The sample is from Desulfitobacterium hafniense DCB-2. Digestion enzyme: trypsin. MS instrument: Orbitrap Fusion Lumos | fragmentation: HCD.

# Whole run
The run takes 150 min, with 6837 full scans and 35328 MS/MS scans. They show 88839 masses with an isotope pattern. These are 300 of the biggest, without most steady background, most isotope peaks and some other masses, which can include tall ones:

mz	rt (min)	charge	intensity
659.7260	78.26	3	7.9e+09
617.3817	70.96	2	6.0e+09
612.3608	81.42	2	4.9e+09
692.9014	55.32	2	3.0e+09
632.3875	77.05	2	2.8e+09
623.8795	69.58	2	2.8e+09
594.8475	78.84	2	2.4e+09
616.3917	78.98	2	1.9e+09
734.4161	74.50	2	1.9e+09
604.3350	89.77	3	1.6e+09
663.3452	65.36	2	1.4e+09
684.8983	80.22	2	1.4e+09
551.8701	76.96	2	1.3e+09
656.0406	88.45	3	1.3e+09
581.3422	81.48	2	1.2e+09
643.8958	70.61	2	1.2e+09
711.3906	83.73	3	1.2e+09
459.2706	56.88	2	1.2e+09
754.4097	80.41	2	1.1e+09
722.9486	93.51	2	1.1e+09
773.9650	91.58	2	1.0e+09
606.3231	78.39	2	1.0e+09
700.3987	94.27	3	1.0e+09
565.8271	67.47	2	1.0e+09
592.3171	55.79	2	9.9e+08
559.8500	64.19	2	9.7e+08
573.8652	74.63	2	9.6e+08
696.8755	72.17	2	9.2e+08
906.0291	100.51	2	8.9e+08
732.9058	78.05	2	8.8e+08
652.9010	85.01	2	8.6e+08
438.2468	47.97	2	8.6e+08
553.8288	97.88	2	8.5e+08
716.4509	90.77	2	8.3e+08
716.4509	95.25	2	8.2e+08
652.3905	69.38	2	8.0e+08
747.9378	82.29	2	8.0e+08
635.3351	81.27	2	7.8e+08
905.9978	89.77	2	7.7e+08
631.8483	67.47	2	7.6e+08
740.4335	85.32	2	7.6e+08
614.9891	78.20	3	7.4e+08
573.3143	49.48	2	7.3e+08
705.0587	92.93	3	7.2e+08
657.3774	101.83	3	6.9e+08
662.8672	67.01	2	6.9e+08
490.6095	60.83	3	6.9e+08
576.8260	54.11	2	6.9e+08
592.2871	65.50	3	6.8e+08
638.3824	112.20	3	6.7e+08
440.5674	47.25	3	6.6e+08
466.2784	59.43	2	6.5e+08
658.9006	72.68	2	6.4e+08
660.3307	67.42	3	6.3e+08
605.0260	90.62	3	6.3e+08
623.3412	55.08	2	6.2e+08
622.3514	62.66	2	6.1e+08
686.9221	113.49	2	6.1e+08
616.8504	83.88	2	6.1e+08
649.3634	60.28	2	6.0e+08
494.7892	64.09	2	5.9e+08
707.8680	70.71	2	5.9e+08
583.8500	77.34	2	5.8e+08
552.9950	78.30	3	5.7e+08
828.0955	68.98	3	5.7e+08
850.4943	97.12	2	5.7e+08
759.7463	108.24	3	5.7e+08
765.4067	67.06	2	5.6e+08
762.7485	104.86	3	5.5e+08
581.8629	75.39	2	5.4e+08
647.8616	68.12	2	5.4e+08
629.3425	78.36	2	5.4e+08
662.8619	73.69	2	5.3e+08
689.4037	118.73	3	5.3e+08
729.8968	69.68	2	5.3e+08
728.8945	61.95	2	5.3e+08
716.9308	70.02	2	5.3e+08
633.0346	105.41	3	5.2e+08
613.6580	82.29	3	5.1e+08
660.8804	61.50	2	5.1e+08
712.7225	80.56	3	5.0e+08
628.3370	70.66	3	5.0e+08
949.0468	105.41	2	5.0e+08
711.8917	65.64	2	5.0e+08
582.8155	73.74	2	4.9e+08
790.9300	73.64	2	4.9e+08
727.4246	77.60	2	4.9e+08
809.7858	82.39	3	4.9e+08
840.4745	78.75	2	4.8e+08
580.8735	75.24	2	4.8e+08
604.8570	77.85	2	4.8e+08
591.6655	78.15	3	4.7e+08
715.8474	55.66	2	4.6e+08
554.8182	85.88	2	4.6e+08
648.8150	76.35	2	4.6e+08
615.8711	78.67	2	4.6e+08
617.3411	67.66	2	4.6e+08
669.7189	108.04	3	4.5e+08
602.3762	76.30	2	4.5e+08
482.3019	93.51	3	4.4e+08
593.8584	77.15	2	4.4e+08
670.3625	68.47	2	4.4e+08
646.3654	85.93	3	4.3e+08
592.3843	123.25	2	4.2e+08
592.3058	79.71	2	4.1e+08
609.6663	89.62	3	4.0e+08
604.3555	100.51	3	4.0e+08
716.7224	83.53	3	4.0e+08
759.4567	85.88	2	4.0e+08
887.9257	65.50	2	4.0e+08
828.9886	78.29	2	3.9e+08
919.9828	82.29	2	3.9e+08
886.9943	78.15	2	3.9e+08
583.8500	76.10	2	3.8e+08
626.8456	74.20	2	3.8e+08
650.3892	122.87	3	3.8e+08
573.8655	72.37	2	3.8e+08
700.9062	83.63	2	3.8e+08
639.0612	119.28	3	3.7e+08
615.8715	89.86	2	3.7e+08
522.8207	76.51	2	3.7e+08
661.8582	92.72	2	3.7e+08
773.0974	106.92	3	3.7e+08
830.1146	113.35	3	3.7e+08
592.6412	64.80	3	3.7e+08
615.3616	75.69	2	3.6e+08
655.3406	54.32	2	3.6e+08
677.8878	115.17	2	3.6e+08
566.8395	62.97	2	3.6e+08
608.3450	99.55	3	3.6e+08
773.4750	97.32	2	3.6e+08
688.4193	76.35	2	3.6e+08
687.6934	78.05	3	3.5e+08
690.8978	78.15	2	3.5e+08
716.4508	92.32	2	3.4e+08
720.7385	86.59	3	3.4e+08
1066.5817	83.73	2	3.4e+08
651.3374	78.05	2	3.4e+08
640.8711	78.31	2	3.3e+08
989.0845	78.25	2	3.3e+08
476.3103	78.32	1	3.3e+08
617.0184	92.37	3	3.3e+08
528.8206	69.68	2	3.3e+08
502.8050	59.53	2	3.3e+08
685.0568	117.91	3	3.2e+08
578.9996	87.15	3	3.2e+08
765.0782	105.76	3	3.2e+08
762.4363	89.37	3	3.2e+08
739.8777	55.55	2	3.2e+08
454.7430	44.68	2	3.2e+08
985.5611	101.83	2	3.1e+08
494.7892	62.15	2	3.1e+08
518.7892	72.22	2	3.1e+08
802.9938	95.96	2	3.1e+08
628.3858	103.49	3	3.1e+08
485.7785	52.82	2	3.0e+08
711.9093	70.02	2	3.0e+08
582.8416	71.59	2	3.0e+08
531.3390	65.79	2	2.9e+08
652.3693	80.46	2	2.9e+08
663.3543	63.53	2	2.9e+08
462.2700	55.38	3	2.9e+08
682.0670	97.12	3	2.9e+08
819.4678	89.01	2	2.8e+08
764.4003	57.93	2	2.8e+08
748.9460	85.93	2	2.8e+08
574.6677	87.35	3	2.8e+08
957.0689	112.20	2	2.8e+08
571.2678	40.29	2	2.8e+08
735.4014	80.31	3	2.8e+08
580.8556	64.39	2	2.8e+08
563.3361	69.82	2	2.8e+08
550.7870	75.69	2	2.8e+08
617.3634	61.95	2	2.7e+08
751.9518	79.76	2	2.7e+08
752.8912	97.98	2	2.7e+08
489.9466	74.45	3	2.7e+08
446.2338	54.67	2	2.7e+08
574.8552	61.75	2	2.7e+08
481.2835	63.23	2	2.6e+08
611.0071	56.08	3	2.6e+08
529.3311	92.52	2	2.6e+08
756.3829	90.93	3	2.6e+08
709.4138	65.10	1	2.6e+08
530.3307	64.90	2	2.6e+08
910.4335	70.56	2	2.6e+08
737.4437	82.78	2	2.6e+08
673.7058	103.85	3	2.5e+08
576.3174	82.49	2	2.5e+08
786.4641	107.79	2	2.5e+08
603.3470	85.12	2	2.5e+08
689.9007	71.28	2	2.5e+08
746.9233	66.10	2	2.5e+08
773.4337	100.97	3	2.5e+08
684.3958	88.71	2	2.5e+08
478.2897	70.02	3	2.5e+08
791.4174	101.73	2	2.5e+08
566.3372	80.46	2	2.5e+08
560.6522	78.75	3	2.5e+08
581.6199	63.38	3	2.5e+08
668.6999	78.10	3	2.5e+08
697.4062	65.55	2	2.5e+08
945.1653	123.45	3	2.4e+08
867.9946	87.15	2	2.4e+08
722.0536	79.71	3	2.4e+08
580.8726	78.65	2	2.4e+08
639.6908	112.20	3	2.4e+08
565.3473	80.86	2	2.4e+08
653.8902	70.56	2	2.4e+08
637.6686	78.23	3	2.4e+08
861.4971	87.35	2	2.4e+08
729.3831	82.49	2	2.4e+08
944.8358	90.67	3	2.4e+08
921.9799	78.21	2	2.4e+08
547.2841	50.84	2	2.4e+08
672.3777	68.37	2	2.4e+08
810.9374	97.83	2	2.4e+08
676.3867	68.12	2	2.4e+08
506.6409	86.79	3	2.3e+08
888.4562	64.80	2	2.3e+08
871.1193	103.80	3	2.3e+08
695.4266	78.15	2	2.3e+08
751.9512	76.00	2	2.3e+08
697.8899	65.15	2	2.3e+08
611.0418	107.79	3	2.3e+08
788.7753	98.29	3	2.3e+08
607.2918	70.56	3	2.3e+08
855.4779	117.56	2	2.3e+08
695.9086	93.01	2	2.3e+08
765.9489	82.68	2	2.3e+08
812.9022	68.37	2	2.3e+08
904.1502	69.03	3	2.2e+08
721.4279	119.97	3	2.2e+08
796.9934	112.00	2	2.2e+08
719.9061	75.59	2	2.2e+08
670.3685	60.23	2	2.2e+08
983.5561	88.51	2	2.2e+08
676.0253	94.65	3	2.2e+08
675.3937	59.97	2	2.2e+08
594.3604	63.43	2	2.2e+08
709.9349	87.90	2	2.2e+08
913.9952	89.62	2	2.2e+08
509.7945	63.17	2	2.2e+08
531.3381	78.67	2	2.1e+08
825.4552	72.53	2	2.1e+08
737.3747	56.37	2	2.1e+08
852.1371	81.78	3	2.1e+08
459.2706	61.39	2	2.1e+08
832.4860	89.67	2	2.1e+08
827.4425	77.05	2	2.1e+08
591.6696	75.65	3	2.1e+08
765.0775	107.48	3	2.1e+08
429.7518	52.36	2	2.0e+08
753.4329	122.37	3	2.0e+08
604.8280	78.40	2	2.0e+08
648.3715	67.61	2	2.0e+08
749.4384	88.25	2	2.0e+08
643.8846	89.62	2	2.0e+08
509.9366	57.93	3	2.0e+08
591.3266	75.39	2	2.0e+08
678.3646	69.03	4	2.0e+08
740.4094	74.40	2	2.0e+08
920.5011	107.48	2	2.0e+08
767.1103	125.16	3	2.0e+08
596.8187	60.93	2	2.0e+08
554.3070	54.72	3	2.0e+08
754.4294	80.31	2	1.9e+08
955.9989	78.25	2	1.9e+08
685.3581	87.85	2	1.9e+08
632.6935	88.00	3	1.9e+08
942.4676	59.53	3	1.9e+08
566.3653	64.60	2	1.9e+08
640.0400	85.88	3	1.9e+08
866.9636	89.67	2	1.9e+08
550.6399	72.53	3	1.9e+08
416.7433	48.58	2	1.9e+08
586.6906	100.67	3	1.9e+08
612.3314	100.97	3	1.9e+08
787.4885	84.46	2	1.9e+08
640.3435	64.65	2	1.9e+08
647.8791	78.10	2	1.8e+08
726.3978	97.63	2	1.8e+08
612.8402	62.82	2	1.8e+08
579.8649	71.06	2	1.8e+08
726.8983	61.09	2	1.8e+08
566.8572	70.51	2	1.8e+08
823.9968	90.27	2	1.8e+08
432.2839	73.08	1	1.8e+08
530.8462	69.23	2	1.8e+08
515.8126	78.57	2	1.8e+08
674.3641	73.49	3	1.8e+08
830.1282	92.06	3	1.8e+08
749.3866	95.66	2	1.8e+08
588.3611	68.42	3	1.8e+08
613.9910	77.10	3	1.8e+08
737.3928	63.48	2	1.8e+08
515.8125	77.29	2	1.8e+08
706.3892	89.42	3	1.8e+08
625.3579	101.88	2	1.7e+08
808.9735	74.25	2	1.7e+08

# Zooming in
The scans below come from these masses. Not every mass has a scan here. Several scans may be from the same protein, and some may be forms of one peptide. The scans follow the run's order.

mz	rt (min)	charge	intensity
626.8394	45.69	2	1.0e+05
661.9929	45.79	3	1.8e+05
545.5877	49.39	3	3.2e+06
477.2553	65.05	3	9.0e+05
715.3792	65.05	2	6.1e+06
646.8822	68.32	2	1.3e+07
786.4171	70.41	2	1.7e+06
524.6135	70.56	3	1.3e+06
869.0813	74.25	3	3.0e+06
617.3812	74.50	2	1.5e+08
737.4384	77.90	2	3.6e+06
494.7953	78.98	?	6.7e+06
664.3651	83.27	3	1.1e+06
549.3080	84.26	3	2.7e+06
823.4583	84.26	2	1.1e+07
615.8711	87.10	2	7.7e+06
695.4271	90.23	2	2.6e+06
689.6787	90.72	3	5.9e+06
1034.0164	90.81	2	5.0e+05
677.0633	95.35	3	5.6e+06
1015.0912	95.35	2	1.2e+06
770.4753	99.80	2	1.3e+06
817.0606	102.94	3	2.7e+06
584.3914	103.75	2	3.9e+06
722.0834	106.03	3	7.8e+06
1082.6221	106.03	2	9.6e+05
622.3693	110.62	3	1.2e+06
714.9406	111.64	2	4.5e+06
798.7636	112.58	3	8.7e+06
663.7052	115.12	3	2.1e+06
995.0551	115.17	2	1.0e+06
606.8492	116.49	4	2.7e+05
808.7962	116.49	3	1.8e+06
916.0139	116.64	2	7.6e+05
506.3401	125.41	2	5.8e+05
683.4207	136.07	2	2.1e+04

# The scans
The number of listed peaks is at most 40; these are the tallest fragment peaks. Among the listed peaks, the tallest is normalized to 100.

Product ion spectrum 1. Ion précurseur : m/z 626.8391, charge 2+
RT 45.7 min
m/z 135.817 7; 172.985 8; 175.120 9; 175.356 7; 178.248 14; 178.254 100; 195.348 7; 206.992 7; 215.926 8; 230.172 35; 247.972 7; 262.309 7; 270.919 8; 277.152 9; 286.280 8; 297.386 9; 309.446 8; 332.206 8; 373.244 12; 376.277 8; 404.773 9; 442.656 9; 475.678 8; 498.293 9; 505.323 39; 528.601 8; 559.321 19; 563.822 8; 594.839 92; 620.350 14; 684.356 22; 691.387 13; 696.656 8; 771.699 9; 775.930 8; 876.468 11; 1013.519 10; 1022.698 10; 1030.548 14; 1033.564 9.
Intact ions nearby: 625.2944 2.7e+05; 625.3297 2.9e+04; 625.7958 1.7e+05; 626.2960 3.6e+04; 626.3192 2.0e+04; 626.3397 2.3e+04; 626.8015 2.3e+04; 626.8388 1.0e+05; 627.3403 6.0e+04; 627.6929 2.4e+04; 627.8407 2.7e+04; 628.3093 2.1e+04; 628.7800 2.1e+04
Assignments: -
Putative IDs: no reliable match

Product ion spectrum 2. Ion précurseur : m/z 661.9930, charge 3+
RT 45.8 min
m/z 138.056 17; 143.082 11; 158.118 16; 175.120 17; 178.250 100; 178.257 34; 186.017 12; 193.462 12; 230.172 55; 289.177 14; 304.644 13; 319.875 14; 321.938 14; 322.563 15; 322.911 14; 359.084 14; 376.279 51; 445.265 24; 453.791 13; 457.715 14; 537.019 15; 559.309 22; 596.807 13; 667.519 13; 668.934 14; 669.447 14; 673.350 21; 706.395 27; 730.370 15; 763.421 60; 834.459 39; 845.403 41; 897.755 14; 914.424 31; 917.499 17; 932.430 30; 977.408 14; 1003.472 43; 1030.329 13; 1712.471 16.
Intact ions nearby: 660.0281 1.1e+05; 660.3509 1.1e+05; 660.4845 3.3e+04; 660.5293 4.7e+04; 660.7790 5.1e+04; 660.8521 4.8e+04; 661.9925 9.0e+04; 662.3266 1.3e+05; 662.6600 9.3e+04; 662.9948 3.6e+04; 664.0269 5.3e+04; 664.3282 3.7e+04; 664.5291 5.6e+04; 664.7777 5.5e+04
Assignments:
y1	376.279
y4	706.395
y5	763.421
y6	834.459
b2	445.265
b3	559.309
b4	673.350
b5	730.370
b6	845.403
b7	932.430
b8	1003.472
y7-64	917.499
b7-18	914.424
whole tag	230.172
Putative IDs: {"(+229.16)-TNNNGDSAM(+15.99)AGSNEK(+229.16)": 0.99}

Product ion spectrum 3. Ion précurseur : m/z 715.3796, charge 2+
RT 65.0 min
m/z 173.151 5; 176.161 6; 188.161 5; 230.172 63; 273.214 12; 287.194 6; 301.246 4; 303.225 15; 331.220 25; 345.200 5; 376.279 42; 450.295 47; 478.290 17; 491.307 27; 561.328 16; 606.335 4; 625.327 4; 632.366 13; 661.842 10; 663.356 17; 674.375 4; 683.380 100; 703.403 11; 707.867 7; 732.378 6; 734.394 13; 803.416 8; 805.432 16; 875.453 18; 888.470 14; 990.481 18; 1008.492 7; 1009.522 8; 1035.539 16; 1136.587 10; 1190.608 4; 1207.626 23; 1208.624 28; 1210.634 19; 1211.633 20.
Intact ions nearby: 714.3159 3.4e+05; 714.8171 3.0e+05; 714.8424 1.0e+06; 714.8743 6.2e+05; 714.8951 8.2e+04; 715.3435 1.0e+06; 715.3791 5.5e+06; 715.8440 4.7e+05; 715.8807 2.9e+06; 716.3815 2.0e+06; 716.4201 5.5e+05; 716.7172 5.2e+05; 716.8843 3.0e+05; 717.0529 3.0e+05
Assignments:
y1	376.279
y2	491.307
y3	606.335
y4	663.356
y5	734.394
y6	805.432
b1	331.220
b2	478.290
b3	625.327
y7-64	888.470
y8-64	1035.539
b3-64	561.328
b4-64	632.366
b5-64	703.403
b7-64	875.453
b8-64	990.481
a1	303.225
a2	450.295
p-64^2+	683.380
whole tag	230.172
Putative IDs: {"(+229.16)-TFM(+15.99)AAGDDK(+229.16)": 0.99}

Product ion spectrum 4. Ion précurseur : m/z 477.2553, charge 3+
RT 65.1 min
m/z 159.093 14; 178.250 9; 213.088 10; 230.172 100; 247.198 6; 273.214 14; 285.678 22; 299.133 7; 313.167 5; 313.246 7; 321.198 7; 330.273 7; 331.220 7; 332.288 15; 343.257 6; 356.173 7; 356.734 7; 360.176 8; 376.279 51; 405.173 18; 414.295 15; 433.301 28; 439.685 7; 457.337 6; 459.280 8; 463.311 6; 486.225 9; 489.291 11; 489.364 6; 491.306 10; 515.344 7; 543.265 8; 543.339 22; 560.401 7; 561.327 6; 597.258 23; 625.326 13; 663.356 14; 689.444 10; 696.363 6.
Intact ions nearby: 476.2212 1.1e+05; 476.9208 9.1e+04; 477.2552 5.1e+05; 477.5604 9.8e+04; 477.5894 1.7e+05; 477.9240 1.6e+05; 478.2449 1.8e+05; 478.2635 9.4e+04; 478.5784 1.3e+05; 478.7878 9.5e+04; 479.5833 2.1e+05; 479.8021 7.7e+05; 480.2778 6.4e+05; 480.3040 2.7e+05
Same neutral mass as scan 3, in a different charge state and at about the same time. Shared peaks include scan 3's b1, b3, y1, y2 and y4.
Assignments:
y1	376.279
y2	491.306
y4	663.356
b1	331.220
b3	625.326
b4	696.363
b3-64	561.327
whole tag	230.172
Putative IDs: {"(+229.16)-TFM(+15.99)AAGDDK(+229.16)": 0.99}

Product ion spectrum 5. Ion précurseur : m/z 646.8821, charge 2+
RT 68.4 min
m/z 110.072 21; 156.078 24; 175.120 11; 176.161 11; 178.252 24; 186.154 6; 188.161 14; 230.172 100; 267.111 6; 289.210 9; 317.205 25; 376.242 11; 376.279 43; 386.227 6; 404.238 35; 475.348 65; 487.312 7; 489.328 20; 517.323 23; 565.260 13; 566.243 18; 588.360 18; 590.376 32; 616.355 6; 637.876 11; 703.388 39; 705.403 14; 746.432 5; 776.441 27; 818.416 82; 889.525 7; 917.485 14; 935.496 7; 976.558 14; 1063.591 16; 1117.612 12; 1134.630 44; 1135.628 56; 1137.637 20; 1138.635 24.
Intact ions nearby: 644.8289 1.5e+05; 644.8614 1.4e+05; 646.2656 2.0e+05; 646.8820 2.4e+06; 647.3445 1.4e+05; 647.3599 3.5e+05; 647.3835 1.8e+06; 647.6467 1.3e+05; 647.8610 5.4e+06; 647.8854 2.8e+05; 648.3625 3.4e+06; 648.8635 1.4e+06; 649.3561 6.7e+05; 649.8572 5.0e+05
Assignments:
y1	376.279
y2	475.348
y3	590.376
y4	705.403
y5	776.441
y6	889.525
y7	976.558
b1	317.205
b2	404.238
b3	517.323
b4	588.360
b5	703.388
b6	818.416
b7	917.485
b2-18	386.227
a1	289.210
a2	376.242
a3	489.328
p-18^2+	637.876
whole tag	230.172
Putative IDs: {"(+229.16)-SSIADDVK(+229.16)": 0.99}

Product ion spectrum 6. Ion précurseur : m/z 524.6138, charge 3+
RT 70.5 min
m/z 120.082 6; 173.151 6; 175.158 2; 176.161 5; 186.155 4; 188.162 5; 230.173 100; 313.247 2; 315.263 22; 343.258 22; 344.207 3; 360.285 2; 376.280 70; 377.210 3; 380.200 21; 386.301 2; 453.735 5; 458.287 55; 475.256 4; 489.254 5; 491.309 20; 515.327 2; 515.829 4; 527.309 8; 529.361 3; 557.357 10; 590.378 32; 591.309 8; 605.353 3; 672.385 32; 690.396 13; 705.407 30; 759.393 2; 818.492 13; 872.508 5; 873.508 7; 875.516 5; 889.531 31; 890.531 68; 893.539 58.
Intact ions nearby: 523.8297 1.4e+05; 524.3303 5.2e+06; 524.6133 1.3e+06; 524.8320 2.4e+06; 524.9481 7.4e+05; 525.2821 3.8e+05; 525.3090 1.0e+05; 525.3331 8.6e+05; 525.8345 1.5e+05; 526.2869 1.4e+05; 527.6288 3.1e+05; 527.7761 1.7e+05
Assignments:
y1	376.280
y2	491.309
y3	605.353
b1	377.210
b3	591.309
b3-64	527.309
immonium F	120.082
whole tag	230.173
Putative IDs: {"(+229.16)-M(+15.99)VDFQTNDK(+229.16)": 0.99}

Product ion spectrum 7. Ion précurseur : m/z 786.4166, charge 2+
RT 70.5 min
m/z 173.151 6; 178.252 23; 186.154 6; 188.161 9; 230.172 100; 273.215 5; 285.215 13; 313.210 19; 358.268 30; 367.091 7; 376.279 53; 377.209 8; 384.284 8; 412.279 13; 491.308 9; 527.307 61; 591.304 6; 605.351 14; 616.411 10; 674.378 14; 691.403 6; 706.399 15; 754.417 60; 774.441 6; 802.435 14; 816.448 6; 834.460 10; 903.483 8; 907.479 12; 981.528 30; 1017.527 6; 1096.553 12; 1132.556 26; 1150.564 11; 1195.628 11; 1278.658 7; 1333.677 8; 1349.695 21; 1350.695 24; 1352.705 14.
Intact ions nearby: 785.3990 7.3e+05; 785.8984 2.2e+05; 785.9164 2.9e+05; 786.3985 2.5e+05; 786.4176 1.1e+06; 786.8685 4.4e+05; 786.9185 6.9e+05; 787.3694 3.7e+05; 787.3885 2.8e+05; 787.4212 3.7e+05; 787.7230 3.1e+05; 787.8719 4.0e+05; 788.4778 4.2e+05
The same neutral mass as scan 6, in a different charge state and at about the same time. Recurring here: scan 6's b1, b3, y1, y2 and y3.
Assignments:
y1	376.279
y2	491.308
y3	605.351
y4	706.399
y5	834.460
y6	981.528
y7	1096.553
y8	1195.628
b1	377.209
b3	591.304
y1-18	358.268
y5-18	816.448
b2-64	412.279
b3-64	527.307
b4-64	674.378
b5-64	802.435
b6-64	903.483
b7-64	1017.527
b8-64	1132.556
p-64^2+	754.417
whole tag	230.172
Putative IDs: {"(+229.16)-M(+15.99)VDFQTNDK(+229.16)": 0.99}

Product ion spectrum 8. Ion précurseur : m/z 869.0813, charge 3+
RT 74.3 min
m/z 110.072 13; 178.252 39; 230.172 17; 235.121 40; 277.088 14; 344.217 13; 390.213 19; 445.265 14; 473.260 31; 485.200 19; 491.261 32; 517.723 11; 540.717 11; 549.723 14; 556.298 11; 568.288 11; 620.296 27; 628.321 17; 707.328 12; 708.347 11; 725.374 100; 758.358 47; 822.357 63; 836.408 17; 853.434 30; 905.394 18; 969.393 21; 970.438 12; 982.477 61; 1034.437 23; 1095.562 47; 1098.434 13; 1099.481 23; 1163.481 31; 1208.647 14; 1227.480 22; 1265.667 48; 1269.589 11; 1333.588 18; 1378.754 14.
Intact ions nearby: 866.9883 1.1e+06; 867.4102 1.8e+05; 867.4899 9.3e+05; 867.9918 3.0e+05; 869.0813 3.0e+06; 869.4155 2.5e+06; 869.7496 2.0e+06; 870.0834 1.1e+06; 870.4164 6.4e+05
Assignments:
y4	390.213
y5	491.261
y6	628.321
y7	725.374
y8	853.434
y9	982.477
y10	1095.562
y11	1208.647
y12	1265.667
y13	1378.754
b1	344.217
b2	473.260
b3	620.296
b4	707.328
b5	822.357
b6	969.393
b7	1098.434
b8	1227.480
y7-17	708.347
y8-17	836.408
b3-64	556.298
b5-64	758.358
b6-64	905.394
b7-64	1034.437
b8-64	1163.481
b10-64	1333.588
a2	445.265
PH internal	235.121
EM(+15.99) internal	277.088
immonium H	110.072
whole tag	230.172
Putative IDs: {"(+229.16)-NEM(+15.99)SDM(+15.99)EELGLIEQPHTSAGR": 0.99}

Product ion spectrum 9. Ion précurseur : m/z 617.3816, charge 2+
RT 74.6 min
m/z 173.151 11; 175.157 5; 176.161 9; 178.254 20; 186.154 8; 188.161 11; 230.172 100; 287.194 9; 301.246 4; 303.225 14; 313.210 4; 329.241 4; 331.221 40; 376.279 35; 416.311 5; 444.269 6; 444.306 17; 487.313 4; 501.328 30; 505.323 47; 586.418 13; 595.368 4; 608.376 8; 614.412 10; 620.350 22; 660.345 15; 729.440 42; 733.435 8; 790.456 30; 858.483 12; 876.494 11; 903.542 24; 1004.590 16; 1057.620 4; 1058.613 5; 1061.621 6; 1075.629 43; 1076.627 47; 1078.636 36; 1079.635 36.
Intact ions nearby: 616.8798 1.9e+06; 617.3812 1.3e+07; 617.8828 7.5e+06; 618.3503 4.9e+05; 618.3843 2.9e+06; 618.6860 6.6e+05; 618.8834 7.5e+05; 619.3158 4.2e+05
Assignments:
y1	376.279
y2	505.323
y3	620.350
y4	733.435
y5	790.456
y6	903.542
b1	331.221
b2	444.306
b3	501.328
b4	614.412
b5	729.440
b6	858.483
y2-18	487.313
a1	303.225
a2	416.311
a4	586.418
p-18^2+	608.376
whole tag	230.172
Putative IDs: {"(+229.16)-TLGIDEK(+229.16)": 0.99}

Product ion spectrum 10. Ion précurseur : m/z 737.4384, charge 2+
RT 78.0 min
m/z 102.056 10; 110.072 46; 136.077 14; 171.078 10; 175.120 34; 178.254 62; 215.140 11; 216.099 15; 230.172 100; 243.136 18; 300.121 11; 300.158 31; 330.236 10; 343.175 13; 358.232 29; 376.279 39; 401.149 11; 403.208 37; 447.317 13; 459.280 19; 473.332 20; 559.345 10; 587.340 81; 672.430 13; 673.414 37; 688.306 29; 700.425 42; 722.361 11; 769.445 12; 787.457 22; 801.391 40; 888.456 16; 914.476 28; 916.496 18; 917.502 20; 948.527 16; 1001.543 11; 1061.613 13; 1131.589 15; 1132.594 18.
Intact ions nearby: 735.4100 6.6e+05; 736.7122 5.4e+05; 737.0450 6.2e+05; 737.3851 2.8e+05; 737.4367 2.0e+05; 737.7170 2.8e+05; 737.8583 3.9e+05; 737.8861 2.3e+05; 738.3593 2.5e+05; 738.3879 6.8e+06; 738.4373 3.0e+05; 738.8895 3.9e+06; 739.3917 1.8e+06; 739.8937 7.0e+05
Assignments:
y1	376.279
y2	473.332
y4^2+	358.232
b6	888.456
b7	1001.543
immonium E	102.056
whole tag	230.172
Putative IDs: {"(+229.16)-GIETEELPK(+229.16)": 0.55}

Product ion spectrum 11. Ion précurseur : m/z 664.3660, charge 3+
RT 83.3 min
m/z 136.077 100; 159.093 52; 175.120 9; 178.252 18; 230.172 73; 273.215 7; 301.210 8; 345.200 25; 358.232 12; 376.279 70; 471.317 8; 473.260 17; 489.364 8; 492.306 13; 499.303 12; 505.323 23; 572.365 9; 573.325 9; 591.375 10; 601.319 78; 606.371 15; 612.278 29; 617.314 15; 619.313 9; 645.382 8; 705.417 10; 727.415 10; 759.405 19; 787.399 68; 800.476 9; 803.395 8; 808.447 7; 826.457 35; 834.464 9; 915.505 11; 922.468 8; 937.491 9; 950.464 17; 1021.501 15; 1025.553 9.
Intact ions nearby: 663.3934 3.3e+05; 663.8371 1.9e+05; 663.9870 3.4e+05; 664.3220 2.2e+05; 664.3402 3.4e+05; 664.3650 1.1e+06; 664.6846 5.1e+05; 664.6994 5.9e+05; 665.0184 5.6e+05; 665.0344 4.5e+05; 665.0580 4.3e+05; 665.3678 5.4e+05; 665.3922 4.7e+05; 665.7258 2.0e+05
Assignments: -
Putative IDs: none found

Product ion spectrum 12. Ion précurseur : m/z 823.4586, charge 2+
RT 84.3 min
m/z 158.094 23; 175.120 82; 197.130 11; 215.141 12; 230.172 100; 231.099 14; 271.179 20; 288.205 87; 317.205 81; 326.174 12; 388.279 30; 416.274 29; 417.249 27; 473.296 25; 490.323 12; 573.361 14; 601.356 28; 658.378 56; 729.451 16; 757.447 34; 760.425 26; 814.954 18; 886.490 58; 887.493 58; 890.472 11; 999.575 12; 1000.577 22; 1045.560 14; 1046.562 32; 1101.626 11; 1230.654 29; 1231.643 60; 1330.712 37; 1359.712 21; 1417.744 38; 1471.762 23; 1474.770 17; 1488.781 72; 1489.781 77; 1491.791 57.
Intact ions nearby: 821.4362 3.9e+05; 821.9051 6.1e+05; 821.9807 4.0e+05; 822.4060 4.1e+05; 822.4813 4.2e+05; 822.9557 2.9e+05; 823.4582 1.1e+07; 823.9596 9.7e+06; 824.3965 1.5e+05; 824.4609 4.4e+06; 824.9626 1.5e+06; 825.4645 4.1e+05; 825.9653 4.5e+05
Assignments:
y1	175.120
y2	288.205
y3	417.249
y6	760.425
y9	1045.560
b1	317.205
b2	416.274
b3	473.296
b4	601.356
b5	658.378
b6	757.447
b7	886.490
b8	999.575
y1-17	158.094
y2-17	271.179
a2	388.279
a4	573.361
a6	729.451
LT-18 internal	197.130
LT internal	215.141
TE internal	231.099
whole tag	230.172
b7 iso1	887.493
Putative IDs: {"(+229.16)-SVGQGVELTEELR": 0.99}

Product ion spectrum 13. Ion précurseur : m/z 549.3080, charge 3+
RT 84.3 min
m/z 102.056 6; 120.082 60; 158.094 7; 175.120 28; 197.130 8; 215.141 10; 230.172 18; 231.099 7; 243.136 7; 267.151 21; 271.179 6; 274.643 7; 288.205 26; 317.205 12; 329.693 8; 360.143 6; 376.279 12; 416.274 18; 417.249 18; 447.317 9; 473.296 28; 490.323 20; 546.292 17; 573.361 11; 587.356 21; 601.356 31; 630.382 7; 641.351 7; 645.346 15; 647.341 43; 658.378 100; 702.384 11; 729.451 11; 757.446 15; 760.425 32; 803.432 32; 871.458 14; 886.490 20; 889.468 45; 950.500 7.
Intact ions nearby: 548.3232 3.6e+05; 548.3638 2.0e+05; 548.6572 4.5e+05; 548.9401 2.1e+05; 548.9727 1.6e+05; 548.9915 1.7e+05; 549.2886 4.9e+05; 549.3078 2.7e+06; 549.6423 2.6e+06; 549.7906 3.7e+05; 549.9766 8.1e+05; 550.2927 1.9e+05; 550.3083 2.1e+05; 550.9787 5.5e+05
The same neutral mass as scan 12, in a different charge state and at about the same time. The peaks in common include that scan's b4, b5, b6, b7, y1, y2, y3 and y6.
Assignments:
y1	175.120
y2	288.205
y3	417.249
y4	546.292
y5	647.341
y6	760.425
y7	889.468
b1	317.205
b2	416.274
b3	473.296
b4	601.356
b5	658.378
b6	757.446
b7	886.490
y1-17	158.094
y2-17	271.179
y7-18	871.458
b5-17	641.351
a4	573.361
a5	630.382
a6	729.451
LT-18 internal	197.130
LT internal	215.141
TE internal	231.099
EL internal	243.136
TEE internal	360.143
immonium E	102.056
whole tag	230.172
Putative IDs: {"(+229.16)-SVGQGVELTEELR": 0.99}

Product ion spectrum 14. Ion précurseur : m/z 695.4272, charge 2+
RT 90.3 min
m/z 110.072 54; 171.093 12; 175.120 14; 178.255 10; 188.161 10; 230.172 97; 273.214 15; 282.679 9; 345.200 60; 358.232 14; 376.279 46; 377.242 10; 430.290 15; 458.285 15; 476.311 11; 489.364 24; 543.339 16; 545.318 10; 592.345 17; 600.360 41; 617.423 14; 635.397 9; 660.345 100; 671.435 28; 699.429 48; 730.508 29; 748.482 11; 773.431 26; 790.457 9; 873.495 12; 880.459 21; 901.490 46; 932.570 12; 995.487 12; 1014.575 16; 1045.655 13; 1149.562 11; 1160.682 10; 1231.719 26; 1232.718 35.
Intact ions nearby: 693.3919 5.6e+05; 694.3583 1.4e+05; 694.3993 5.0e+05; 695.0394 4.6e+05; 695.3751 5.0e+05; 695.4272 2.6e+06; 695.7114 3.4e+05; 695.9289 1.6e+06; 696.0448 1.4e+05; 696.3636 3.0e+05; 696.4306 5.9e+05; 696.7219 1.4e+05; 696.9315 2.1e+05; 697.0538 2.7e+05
Assignments:
y1	376.279
y2	489.364
y3	617.423
y4	730.508
y6	932.570
y7	1045.655
b1	345.200
b2	458.285
b3	545.318
b4	660.345
b5	773.431
b6	901.490
b7	1014.575
a2	430.290
a6	873.495
whole tag	230.172
Putative IDs: {"(+229.16)-DLSDLQLK(+229.16)": 0.99}

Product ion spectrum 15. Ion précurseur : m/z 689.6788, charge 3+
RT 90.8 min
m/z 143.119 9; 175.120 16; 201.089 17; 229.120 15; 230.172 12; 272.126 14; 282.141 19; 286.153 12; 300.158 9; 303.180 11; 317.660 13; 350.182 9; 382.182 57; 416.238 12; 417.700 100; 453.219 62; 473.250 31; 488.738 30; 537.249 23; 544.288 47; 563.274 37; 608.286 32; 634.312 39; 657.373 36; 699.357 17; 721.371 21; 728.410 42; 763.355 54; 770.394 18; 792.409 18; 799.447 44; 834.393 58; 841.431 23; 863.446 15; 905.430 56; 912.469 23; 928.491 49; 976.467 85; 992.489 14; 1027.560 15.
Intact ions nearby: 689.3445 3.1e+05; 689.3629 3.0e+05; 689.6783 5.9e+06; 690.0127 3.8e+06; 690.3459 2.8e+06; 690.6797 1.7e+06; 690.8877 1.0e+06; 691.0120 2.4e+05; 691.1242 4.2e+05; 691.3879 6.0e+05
Assignments:
y1	175.120
y2	303.180
y4	537.249
y5	608.286
y6	721.371
y7	792.409
y8	863.446
y9	992.489
b2	416.238
b3	563.274
b4	634.312
b5	763.355
b6	834.393
b7	905.430
b8	976.467
y2-17	286.153
y4-64	473.250
y5-64	544.288
y6-64	657.373
y7-64	728.410
y8-64	799.447
y9-64	928.491
y10-64	1027.560
b5-64	699.357
b6-64	770.394
b7-64	841.431
b8-64	912.469
AE internal	201.089
VE internal	229.120
AEA internal	272.126
AVE internal	300.158
whole tag	230.172
Putative IDs: {"(+229.16)-GEM(+15.99)AEAAAVEAALASM(+15.99)QR": 0.99}

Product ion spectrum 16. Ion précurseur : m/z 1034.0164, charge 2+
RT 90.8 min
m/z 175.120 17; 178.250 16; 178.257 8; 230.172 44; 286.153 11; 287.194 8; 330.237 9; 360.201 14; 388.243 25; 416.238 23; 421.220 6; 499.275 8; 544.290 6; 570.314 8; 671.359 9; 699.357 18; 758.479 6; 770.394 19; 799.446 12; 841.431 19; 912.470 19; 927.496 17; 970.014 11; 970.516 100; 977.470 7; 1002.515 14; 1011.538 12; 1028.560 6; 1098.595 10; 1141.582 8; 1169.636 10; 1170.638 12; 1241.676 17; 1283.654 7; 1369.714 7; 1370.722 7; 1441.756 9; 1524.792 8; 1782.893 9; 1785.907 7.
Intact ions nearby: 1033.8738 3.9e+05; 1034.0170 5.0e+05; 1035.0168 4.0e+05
Assignments:
y1	175.120
b1	287.194
b2	416.238
y2-17	286.153
y8-64	799.446
y11-64	1098.595
y14-64	1369.714
b3-64	499.275
b6-64	770.394
b7-64	841.431
b9-64	1011.538
a2	388.243
whole tag	230.172
y14-64 iso1	1370.722
Putative IDs: {"(+229.16)-GEM(+15.99)AEAAAVEAALASM(+15.99)QR": 0.60}

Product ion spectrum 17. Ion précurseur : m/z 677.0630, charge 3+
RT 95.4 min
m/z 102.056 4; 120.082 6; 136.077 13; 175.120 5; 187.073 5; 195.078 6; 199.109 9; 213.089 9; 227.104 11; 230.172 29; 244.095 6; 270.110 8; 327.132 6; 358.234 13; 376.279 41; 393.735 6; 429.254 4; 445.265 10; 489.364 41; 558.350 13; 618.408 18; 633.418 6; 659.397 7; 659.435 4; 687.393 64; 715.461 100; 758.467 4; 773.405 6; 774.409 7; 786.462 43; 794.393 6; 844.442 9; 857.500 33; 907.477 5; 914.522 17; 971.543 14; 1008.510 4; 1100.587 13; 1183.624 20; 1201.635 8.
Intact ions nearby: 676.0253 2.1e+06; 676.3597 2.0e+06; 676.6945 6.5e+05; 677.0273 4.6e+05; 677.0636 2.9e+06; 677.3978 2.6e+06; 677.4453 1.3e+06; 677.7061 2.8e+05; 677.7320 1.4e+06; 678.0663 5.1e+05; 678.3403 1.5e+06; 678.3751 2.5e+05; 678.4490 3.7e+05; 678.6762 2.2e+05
Assignments:
y1	376.279
y2	489.364
y3	618.408
y4	715.461
y4^2+	358.234
b2	445.265
b3	558.350
b4	687.393
b5	786.462
b6	857.500
b7	914.522
b8	971.543
b9	1100.587
b10	1201.635
b10-18	1183.624
a4	659.397
a5	758.467
GE internal	187.073
PE-28 internal	199.109
PE internal	227.104
GGE internal	244.095
immonium E	102.056
whole tag	230.172
Putative IDs: {"(+229.16)-NTLEVAGGETIPELK(+229.16)": 0.99}

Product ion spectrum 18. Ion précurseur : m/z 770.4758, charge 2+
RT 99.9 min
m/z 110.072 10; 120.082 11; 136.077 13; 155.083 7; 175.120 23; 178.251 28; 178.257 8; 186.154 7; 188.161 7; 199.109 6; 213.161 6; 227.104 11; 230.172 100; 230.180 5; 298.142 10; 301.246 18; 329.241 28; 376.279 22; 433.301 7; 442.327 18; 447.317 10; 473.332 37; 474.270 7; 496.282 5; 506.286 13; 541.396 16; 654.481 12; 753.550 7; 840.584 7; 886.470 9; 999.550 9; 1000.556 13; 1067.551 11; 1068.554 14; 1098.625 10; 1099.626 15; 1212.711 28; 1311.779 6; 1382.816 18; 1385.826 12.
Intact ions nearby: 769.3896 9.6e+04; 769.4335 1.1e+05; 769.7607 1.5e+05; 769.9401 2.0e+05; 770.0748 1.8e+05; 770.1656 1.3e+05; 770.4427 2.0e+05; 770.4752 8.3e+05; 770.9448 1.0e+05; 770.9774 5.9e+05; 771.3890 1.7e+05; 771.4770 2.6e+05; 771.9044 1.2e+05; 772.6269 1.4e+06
Assignments:
y1	175.120
y4	474.270
y8	886.470
y9	999.550
y10	1098.625
b1	329.241
b2	442.327
b3	541.396
b4	654.481
b5	753.550
b6	840.584
a1	301.246
PEA internal	298.142
whole tag	230.172
Putative IDs: {"(+229.16)-VLVIVSPEAVER": 0.99}

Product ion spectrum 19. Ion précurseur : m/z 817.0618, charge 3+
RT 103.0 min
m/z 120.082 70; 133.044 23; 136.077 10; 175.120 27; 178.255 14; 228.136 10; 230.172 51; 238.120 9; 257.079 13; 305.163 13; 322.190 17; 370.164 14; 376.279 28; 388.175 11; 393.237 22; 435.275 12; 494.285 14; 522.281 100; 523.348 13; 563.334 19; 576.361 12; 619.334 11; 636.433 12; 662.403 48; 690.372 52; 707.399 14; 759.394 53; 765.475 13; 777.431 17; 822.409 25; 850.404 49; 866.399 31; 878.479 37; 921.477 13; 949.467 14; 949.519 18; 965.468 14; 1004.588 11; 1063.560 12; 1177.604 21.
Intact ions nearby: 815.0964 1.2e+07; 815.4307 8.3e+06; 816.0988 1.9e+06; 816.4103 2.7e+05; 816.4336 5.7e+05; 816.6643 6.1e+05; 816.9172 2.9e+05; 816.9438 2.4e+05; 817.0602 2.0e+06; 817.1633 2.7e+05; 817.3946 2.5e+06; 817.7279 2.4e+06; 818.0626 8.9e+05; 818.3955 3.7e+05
Assignments: -
Putative IDs: unassigned

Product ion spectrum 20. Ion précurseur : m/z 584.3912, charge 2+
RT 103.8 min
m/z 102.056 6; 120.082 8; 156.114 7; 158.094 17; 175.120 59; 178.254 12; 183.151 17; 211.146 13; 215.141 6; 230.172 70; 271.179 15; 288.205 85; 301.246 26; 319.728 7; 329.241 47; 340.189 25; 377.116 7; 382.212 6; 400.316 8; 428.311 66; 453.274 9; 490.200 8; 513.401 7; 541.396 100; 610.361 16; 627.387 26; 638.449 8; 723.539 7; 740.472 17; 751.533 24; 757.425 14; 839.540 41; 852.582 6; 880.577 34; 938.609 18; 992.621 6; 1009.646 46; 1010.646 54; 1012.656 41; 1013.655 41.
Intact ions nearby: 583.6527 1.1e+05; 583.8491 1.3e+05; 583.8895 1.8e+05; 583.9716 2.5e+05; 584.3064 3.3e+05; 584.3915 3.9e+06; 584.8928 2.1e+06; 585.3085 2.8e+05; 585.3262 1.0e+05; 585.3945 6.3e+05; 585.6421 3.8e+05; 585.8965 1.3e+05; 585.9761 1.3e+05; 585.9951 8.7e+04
Assignments:
y1	175.120
y2	288.205
y5	627.387
y6	740.472
y7	839.540
b1	329.241
b2	428.311
b3	541.396
b4	638.449
b5	751.533
b6	880.577
y1-17	158.094
y2-17	271.179
y5-17	610.361
a1	301.246
a2	400.316
a3	513.401
a5	723.539
a6	852.582
LP-28 internal	183.151
LP internal	211.146
PIE internal	340.189
LPIE internal	453.274
immonium E	102.056
whole tag	230.172
Putative IDs: {"(+229.16)-VVLPIELR": 0.99}

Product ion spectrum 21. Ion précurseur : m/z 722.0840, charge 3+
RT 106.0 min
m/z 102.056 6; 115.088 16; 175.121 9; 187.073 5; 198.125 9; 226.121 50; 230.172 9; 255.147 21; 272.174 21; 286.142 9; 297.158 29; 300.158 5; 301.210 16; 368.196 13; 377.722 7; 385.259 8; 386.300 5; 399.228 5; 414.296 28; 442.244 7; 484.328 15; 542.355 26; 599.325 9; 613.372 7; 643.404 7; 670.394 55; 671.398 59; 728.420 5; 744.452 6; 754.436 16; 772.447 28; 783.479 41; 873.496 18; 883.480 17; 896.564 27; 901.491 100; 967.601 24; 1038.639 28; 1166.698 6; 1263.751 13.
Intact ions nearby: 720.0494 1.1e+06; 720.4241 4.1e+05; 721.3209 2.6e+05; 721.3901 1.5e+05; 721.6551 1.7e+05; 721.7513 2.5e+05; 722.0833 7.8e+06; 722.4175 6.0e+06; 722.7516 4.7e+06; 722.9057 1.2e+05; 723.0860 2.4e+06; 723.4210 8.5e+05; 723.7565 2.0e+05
Assignments:
y1	175.121
y2	272.174
y3	385.259
y4	484.328
y5	613.372
y6	670.394
y7	783.479
y8	896.564
y9	967.601
y10	1038.639
y11	1166.698
y12	1263.751
b1	301.210
b2	414.296
b3	542.355
b4	671.398
b5	772.447
b6	901.491
y2-17	255.147
b5-18	754.436
b6-18	883.480
a2	386.300
a4	643.404
a5	744.452
a6	873.496
GE internal	187.073
PQ-28 internal	198.125
PQ internal	226.121
GEV internal	286.142
PQA internal	297.158
IGE internal	300.158
PQAA internal	368.196
IGEV internal	399.228
immonium E	102.056
whole tag	230.172
Putative IDs: {"(+229.16)-AIQETEPQAALIGEVLPR": 0.99}

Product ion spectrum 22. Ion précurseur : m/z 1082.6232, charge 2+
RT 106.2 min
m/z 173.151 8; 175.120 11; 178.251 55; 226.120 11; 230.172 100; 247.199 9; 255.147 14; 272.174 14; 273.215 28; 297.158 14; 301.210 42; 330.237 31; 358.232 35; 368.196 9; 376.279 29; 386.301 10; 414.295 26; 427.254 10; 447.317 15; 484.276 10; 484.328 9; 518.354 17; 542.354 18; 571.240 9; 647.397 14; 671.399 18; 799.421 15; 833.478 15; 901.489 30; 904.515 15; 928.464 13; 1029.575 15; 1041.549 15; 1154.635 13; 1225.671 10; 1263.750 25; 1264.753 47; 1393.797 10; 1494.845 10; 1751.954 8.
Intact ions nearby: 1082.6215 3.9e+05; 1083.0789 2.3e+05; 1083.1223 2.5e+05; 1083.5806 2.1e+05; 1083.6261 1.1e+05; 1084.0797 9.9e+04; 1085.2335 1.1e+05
Same neutral mass as scan 21, in a different charge state and at about the same time. Recurring here: scan 21's b2, b3, b4, b6, y1, y2, y4 and y12.
Assignments:
y1	175.120
y2	272.174
y4	484.328
y12	1263.750
b1	301.210
b2	414.295
b3	542.354
b4	671.399
b6	901.489
b12	1494.845
y2-17	255.147
a1	273.215
a2	386.301
PQA internal	297.158
PQAA internal	368.196
whole tag	230.172
Putative IDs: {"(+229.16)-AIQETEPQAALIGEVLPR": 0.99}

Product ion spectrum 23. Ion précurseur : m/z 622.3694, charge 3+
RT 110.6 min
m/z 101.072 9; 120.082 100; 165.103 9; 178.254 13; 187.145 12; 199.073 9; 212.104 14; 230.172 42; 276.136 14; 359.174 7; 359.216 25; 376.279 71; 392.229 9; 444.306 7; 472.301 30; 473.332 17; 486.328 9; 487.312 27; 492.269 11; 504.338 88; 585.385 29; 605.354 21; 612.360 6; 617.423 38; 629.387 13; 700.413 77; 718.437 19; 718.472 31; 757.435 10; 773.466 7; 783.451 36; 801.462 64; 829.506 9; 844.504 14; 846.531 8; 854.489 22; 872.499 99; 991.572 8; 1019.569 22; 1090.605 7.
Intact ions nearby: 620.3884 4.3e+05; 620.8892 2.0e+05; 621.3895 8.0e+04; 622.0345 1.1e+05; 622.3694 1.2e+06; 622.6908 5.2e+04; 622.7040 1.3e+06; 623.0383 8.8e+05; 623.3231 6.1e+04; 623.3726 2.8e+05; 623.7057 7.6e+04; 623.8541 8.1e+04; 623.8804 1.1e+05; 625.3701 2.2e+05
Assignments:
y1	376.279
y2	504.338
y3	617.423
y4	718.472
y5	846.531
b1	359.216
b2	472.301
b3	585.385
b4	700.413
b5	801.462
b6	872.499
b7	1019.569
y2-18	486.328
y2-17	487.312
y5-17	829.506
b5-18	783.451
b6-18	854.489
a2	444.306
a5	773.466
a6	844.504
a7	991.572
FQ internal	276.136
immonium Q	101.072
immonium F	120.082
whole tag	230.172
Putative IDs: {"(+229.16)-EILDTAFQTLQK(+229.16)": 0.99}

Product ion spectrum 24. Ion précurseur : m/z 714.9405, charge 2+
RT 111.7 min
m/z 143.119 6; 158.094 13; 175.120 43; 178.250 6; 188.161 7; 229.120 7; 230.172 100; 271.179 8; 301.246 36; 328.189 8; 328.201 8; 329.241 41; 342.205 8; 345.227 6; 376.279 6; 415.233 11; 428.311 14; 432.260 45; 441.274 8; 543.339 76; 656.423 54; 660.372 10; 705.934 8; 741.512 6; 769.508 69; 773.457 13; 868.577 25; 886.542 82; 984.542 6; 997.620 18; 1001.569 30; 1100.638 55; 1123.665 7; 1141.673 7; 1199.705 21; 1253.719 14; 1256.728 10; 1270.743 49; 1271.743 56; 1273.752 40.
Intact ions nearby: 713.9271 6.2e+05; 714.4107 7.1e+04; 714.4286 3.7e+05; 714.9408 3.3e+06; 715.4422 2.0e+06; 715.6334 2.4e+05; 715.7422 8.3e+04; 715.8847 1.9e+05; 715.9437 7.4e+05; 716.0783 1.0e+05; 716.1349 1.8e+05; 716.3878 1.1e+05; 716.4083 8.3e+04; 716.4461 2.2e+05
Assignments:
y1	175.120
y3	345.227
y4	432.260
y6	660.372
y7	773.457
y8	886.542
y9	1001.569
y10	1100.638
b1	329.241
b2	428.311
b3	543.339
b4	656.423
b5	769.508
b6	868.577
b7	997.620
b9	1141.673
y1-17	158.094
y2-17	271.179
y3-17	328.201
y4-17	415.233
y9-17	984.542
b9-18	1123.665
a1	301.246
a5	741.512
p-18^2+	705.934
DL internal	229.120
VDL internal	328.189
DLL internal	342.205
VDLL internal	441.274
whole tag	230.172
Putative IDs: {"(+229.16)-VVDLLVESGLR": 0.99}

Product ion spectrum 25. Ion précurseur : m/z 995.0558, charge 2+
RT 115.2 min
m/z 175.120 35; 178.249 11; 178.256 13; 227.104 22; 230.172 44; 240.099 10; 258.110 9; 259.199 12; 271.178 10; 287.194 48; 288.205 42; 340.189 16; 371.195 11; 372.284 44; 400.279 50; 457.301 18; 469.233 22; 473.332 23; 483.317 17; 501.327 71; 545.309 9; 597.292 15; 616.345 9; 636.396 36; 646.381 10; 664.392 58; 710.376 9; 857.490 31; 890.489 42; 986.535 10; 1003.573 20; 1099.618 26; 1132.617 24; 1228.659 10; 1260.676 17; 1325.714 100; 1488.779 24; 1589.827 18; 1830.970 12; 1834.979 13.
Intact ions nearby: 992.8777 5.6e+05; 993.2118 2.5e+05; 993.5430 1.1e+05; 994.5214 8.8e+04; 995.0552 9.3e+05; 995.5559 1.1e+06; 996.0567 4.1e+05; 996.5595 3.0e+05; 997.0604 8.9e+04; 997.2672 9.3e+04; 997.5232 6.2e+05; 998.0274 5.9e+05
Assignments:
y1	175.120
y2	288.205
y4	545.309
y5	616.345
y7	857.490
y8	986.535
y9	1099.618
y10	1228.659
y11	1325.714
y12	1488.779
y13	1589.827
b1	287.194
b2	400.279
b3	501.327
b4	664.392
b6	890.489
b7	1003.573
b8	1132.617
b9	1260.676
y2-17	271.178
b3-18	483.317
b4-18	646.381
a1	259.199
a2	372.284
a3	473.332
a4	636.396
PE internal	227.104
EQ-18 internal	240.099
EQ internal	258.110
PEL internal	340.189
LEQ internal	371.195
PELE internal	469.233
PELEQ internal	597.292
PELEQL internal	710.376
whole tag	230.172
Putative IDs: {"(+229.16)-GLTYPELEQLAQEIR": 0.99}

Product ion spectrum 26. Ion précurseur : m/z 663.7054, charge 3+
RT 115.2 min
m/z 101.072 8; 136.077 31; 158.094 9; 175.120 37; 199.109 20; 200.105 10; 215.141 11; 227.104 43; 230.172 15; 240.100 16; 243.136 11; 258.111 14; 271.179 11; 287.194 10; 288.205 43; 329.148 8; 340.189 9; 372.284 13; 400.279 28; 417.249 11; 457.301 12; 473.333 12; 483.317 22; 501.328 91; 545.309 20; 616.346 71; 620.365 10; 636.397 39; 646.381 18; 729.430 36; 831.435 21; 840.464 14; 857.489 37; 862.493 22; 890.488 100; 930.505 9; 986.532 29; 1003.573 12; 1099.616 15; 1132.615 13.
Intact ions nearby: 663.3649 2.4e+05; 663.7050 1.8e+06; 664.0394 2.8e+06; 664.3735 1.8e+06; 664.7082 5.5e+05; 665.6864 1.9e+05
Same neutral mass as scan 25, at another charge and at about the same time. The peaks in common include that scan's b8, y1, y2, y4, y5, y7, y8 and y9.
Assignments:
y1	175.120
y2	288.205
y3	417.249
y4	545.309
y5	616.346
y6	729.430
y7	857.489
y8	986.532
y9	1099.616
b1	287.194
b2	400.279
b3	501.328
b6	890.488
b7	1003.573
b8	1132.615
y1-17	158.094
y2-17	271.179
y7-17	840.464
b3-18	483.317
b4-18	646.381
a2	372.284
a3	473.333
a6	862.493
PE-28 internal	199.109
AQ internal	200.105
LT internal	215.141
PE internal	227.104
EQ-18 internal	240.100
EL internal	243.136
EQ internal	258.111
AQE internal	329.148
PEL internal	340.189
immonium Q	101.072
immonium Y	136.077
whole tag	230.172
Putative IDs: {"(+229.16)-GLTYPELEQLAQEIR": 0.99}

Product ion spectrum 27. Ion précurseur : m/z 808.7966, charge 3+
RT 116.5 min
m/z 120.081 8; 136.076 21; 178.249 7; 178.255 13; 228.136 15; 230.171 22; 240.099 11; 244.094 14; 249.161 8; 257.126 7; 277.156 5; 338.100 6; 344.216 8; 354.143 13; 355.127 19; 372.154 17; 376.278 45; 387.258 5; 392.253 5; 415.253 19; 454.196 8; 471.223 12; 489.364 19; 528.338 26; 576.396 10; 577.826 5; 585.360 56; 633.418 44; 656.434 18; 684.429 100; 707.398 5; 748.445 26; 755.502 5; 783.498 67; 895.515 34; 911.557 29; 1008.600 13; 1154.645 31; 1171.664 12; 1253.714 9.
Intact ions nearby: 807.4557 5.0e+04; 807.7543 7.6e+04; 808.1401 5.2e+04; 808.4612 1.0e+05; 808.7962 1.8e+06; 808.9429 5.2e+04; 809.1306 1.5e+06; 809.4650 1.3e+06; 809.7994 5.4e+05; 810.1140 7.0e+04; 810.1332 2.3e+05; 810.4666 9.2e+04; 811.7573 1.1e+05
Assignments:
y1	376.278
y2	489.364
y3	576.396
y4	633.418
y5	748.445
y6	895.515
y7	1008.600
y8	1171.664
b1	344.216
b2	415.253
b3	528.338
b4	585.360
b5	684.429
b6	783.498
b7	911.557
b9	1154.645
b10	1253.714
y8-17^2+	577.826
a2	387.258
a5	656.434
a6	755.502
VQ internal	228.136
QD internal	244.094
YL-28 internal	249.161
QQ internal	257.126
YL internal	277.156
QQD internal	372.154
VQQD internal	471.223
immonium F	120.081
immonium Y	136.076
whole tag	230.171
Putative IDs: {"(+229.16)-NAIGVVQQDVYLFDGSIK(+229.16)": 0.99}

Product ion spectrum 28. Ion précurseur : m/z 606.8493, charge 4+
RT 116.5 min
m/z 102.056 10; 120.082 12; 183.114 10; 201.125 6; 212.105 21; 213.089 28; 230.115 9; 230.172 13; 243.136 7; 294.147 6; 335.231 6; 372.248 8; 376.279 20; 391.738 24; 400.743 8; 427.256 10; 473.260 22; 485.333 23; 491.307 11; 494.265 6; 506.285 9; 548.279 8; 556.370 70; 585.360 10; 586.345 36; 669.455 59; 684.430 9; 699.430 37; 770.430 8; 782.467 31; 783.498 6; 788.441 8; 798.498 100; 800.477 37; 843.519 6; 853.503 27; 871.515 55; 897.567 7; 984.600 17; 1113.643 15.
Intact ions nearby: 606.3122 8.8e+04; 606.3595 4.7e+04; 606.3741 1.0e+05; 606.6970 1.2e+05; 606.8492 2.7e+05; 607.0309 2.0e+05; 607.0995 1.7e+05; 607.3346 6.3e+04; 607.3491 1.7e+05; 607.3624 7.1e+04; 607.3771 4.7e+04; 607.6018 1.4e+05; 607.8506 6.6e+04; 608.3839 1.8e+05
Same neutral mass as scan 27, at another charge and at about the same time. The peaks in common include that scan's b4, b5, b6 and y1.
Assignments:
y1	376.279
b4	585.360
b5	684.430
b6	783.498
immonium F	120.082
whole tag	230.172
Putative IDs: {"(+229.16)-NAIGVVQQDVYLFDGSIK(+229.16)": 0.60}

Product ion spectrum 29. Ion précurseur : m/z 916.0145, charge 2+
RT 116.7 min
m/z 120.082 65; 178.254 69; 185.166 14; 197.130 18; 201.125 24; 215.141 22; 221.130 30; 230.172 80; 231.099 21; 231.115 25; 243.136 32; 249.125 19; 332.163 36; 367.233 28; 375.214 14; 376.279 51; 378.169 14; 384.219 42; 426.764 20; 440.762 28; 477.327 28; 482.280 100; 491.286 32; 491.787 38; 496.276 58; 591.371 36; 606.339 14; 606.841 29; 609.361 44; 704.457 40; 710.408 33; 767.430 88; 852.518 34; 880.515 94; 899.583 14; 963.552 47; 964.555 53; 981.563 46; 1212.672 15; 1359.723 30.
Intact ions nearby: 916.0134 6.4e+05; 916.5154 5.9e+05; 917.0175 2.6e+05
Assignments:
b1	367.233
b2	496.276
b3	609.361
b4	710.408
b5	767.430
b6	880.515
b7	981.563
b7^2+	491.286
b7-18	963.552
b7-18^2+	482.280
b9-18^2+	606.339
a6	852.518
LT-18 internal	197.130
LT internal	215.141
TF-28 internal	221.130
TE internal	231.099
TF-18 internal	231.115
EL internal	243.136
TF internal	249.125
FTE internal	378.169
immonium F	120.082
whole tag	230.172
b7^2+ iso1	491.787
b7-18 iso1	964.555
Putative IDs: {"(+229.16)-HELTGLTFTEIEVL": 0.80}

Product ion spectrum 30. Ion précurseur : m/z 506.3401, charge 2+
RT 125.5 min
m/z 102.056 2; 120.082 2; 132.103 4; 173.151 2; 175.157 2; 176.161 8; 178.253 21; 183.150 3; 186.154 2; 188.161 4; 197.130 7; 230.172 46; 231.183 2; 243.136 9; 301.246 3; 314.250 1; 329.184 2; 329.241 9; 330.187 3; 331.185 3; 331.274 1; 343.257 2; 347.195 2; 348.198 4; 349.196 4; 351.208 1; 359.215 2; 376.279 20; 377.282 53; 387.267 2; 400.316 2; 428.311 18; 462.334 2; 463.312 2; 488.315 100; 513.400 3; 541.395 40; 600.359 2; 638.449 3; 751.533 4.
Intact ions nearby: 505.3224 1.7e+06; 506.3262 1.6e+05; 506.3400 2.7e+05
Against scan 20, this peptide measures about 156.10 Da lighter. The peaks in common include that scan's b1, b2, b3, b4 and b5. Shifted by that mass: scan 20's y2 to 132.103 (y1 here).
Assignments:
y1	132.103
b1	329.241
b2	428.311
b3	541.395
b4	638.449
b5	751.533
y2-18	243.136
a1	301.246
a2	400.316
a3	513.400
immonium E	102.056
whole tag	230.172
Putative IDs: {"(+229.16)-VVLPIEL": 0.99}

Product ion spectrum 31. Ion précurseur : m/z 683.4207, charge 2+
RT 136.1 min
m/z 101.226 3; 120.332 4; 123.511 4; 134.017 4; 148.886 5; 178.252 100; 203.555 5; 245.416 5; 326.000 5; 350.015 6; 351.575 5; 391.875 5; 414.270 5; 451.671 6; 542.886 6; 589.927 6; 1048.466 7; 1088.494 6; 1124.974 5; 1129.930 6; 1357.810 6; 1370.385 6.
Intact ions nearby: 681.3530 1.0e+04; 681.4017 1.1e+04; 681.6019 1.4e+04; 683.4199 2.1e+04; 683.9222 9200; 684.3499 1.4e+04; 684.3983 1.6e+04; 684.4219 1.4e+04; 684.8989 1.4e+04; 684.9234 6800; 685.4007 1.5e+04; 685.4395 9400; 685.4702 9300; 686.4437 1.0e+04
Assignments: -
Putative IDs: unidentified

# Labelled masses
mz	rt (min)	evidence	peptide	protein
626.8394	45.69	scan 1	not assigned	-
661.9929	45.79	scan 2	(+229.16)-TNNNGDSAM(+15.99)AGSNEK(+229.16)	TRAP dicarboxylate transporter-DctP subunit (B8FQE9)
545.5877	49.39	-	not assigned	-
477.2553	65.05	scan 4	(+229.16)-TFM(+15.99)AAGDDK(+229.16)	TRAP dicarboxylate transporter-DctP subunit (B8FQE9)
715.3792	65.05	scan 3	(+229.16)-TFM(+15.99)AAGDDK(+229.16)	TRAP dicarboxylate transporter-DctP subunit (B8FQE9)
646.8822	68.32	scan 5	(+229.16)-SSIADDVK(+229.16)	hrcA
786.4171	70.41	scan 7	(+229.16)-M(+15.99)VDFQTNDK(+229.16)	CoA-substrate-specific enzyme activase (B8FVK1)
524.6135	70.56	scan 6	(+229.16)-M(+15.99)VDFQTNDK(+229.16)	CoA-substrate-specific enzyme activase (B8FVK1)
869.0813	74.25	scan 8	(+229.16)-NEM(+15.99)SDM(+15.99)EELGLIEQPHTSAGR	hrcA
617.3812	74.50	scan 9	(+229.16)-TLGIDEK(+229.16)	Transcriptional regulator, AbrB family (B8FY29)
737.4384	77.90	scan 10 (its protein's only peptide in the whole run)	(+229.16)-GIETEELPK(+229.16) (uncertain)	Cyclic nucleotide-binding protein (B8FVY3), if the peptide is right (rests on one peptide)
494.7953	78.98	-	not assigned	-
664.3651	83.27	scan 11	not assigned	-
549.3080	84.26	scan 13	(+229.16)-SVGQGVELTEELR	dxs
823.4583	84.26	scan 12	(+229.16)-SVGQGVELTEELR	dxs
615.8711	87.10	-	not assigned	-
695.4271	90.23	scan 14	(+229.16)-DLSDLQLK(+229.16)	Uncharacterized protein (B8FP61)
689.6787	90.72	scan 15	(+229.16)-GEM(+15.99)AEAAAVEAALASM(+15.99)QR	selD
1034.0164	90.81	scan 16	(+229.16)-GEM(+15.99)AEAAAVEAALASM(+15.99)QR (uncertain)	selD, if the peptide is right
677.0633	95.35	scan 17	(+229.16)-NTLEVAGGETIPELK(+229.16)	CoA-substrate-specific enzyme activase (B8FVK1)
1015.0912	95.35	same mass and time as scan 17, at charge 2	(+229.16)-NTLEVAGGETIPELK(+229.16)	CoA-substrate-specific enzyme activase (B8FVK1)
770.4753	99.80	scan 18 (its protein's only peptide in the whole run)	(+229.16)-VLVIVSPEAVER	Hydrogenase expression/formation protein HypE (B8FQW3) (rests on one peptide)
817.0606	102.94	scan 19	not assigned	-
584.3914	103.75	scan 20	(+229.16)-VVLPIELR	Transcriptional regulator, AbrB family (B8FY29)
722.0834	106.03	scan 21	(+229.16)-AIQETEPQAALIGEVLPR	selD
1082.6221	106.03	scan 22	(+229.16)-AIQETEPQAALIGEVLPR	selD
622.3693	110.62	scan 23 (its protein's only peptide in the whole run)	(+229.16)-EILDTAFQTLQK(+229.16)	Spermatogenesis-associated protein 20-like TRX domain-containing protein (B8G2K3) (rests on one peptide)
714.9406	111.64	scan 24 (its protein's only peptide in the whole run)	(+229.16)-VVDLLVESGLR	Cobalamin B12-binding domain protein (B8FYM9) (rests on one peptide)
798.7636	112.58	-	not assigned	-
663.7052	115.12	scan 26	(+229.16)-GLTYPELEQLAQEIR	dxs
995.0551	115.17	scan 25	(+229.16)-GLTYPELEQLAQEIR	dxs
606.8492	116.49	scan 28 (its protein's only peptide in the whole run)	(+229.16)-NAIGVVQQDVYLFDGSIK(+229.16) (uncertain)	ABC transporter related (B8FUE1), if the peptide is right (rests on one peptide)
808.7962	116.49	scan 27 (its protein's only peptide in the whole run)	(+229.16)-NAIGVVQQDVYLFDGSIK(+229.16)	ABC transporter related (B8FUE1) (rests on one peptide)
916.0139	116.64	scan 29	(+229.16)-HELTGLTFTEIEVL (uncertain)	Uncharacterized protein (B8FP61), if the peptide is right
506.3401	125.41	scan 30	(+229.16)-VVLPIEL	Transcriptional regulator, AbrB family (B8FY29)
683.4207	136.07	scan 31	not assigned	-

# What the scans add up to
- Scans 2, 3 and 4: 2 peptides of TRAP dicarboxylate transporter-DctP subunit (Dhaf_1793, B8FQE9). These scans cover residues 24-38 and 142-150 of its 346 residues.
- Scans 5 and 8: 2 peptides of Heat-inducible transcription repressor HrcA (hrcA, B8FUN6). These scans cover residues 45-65 and 83-90 of its 345 residues.
- Scans 6, 7 and 17: 2 peptides of CoA-substrate-specific enzyme activase (Dhaf_4398, B8FVK1). These scans cover residues 76-90 and 125-133 of its 266 residues.
- Scans 9, 20 and 30: 3 peptides of Transcriptional regulator, AbrB family (Dhaf_0065, B8FY29). These scans cover residues 16-23 and 25-31 of its 89 residues.
- Scans 12, 13, 25 and 26: 2 peptides of 1-deoxy-D-xylulose-5-phosphate synthase (dxs, B8FQ45). These scans cover residues 15-29 and 474-486 of its 631 residues.
- Scans 15, 21 and 22: 2 peptides of Selenide, water dikinase (selD, B8FWU2). These scans cover residues 185-202 and 315-332 of its 340 residues. Scan 16 may belong here too.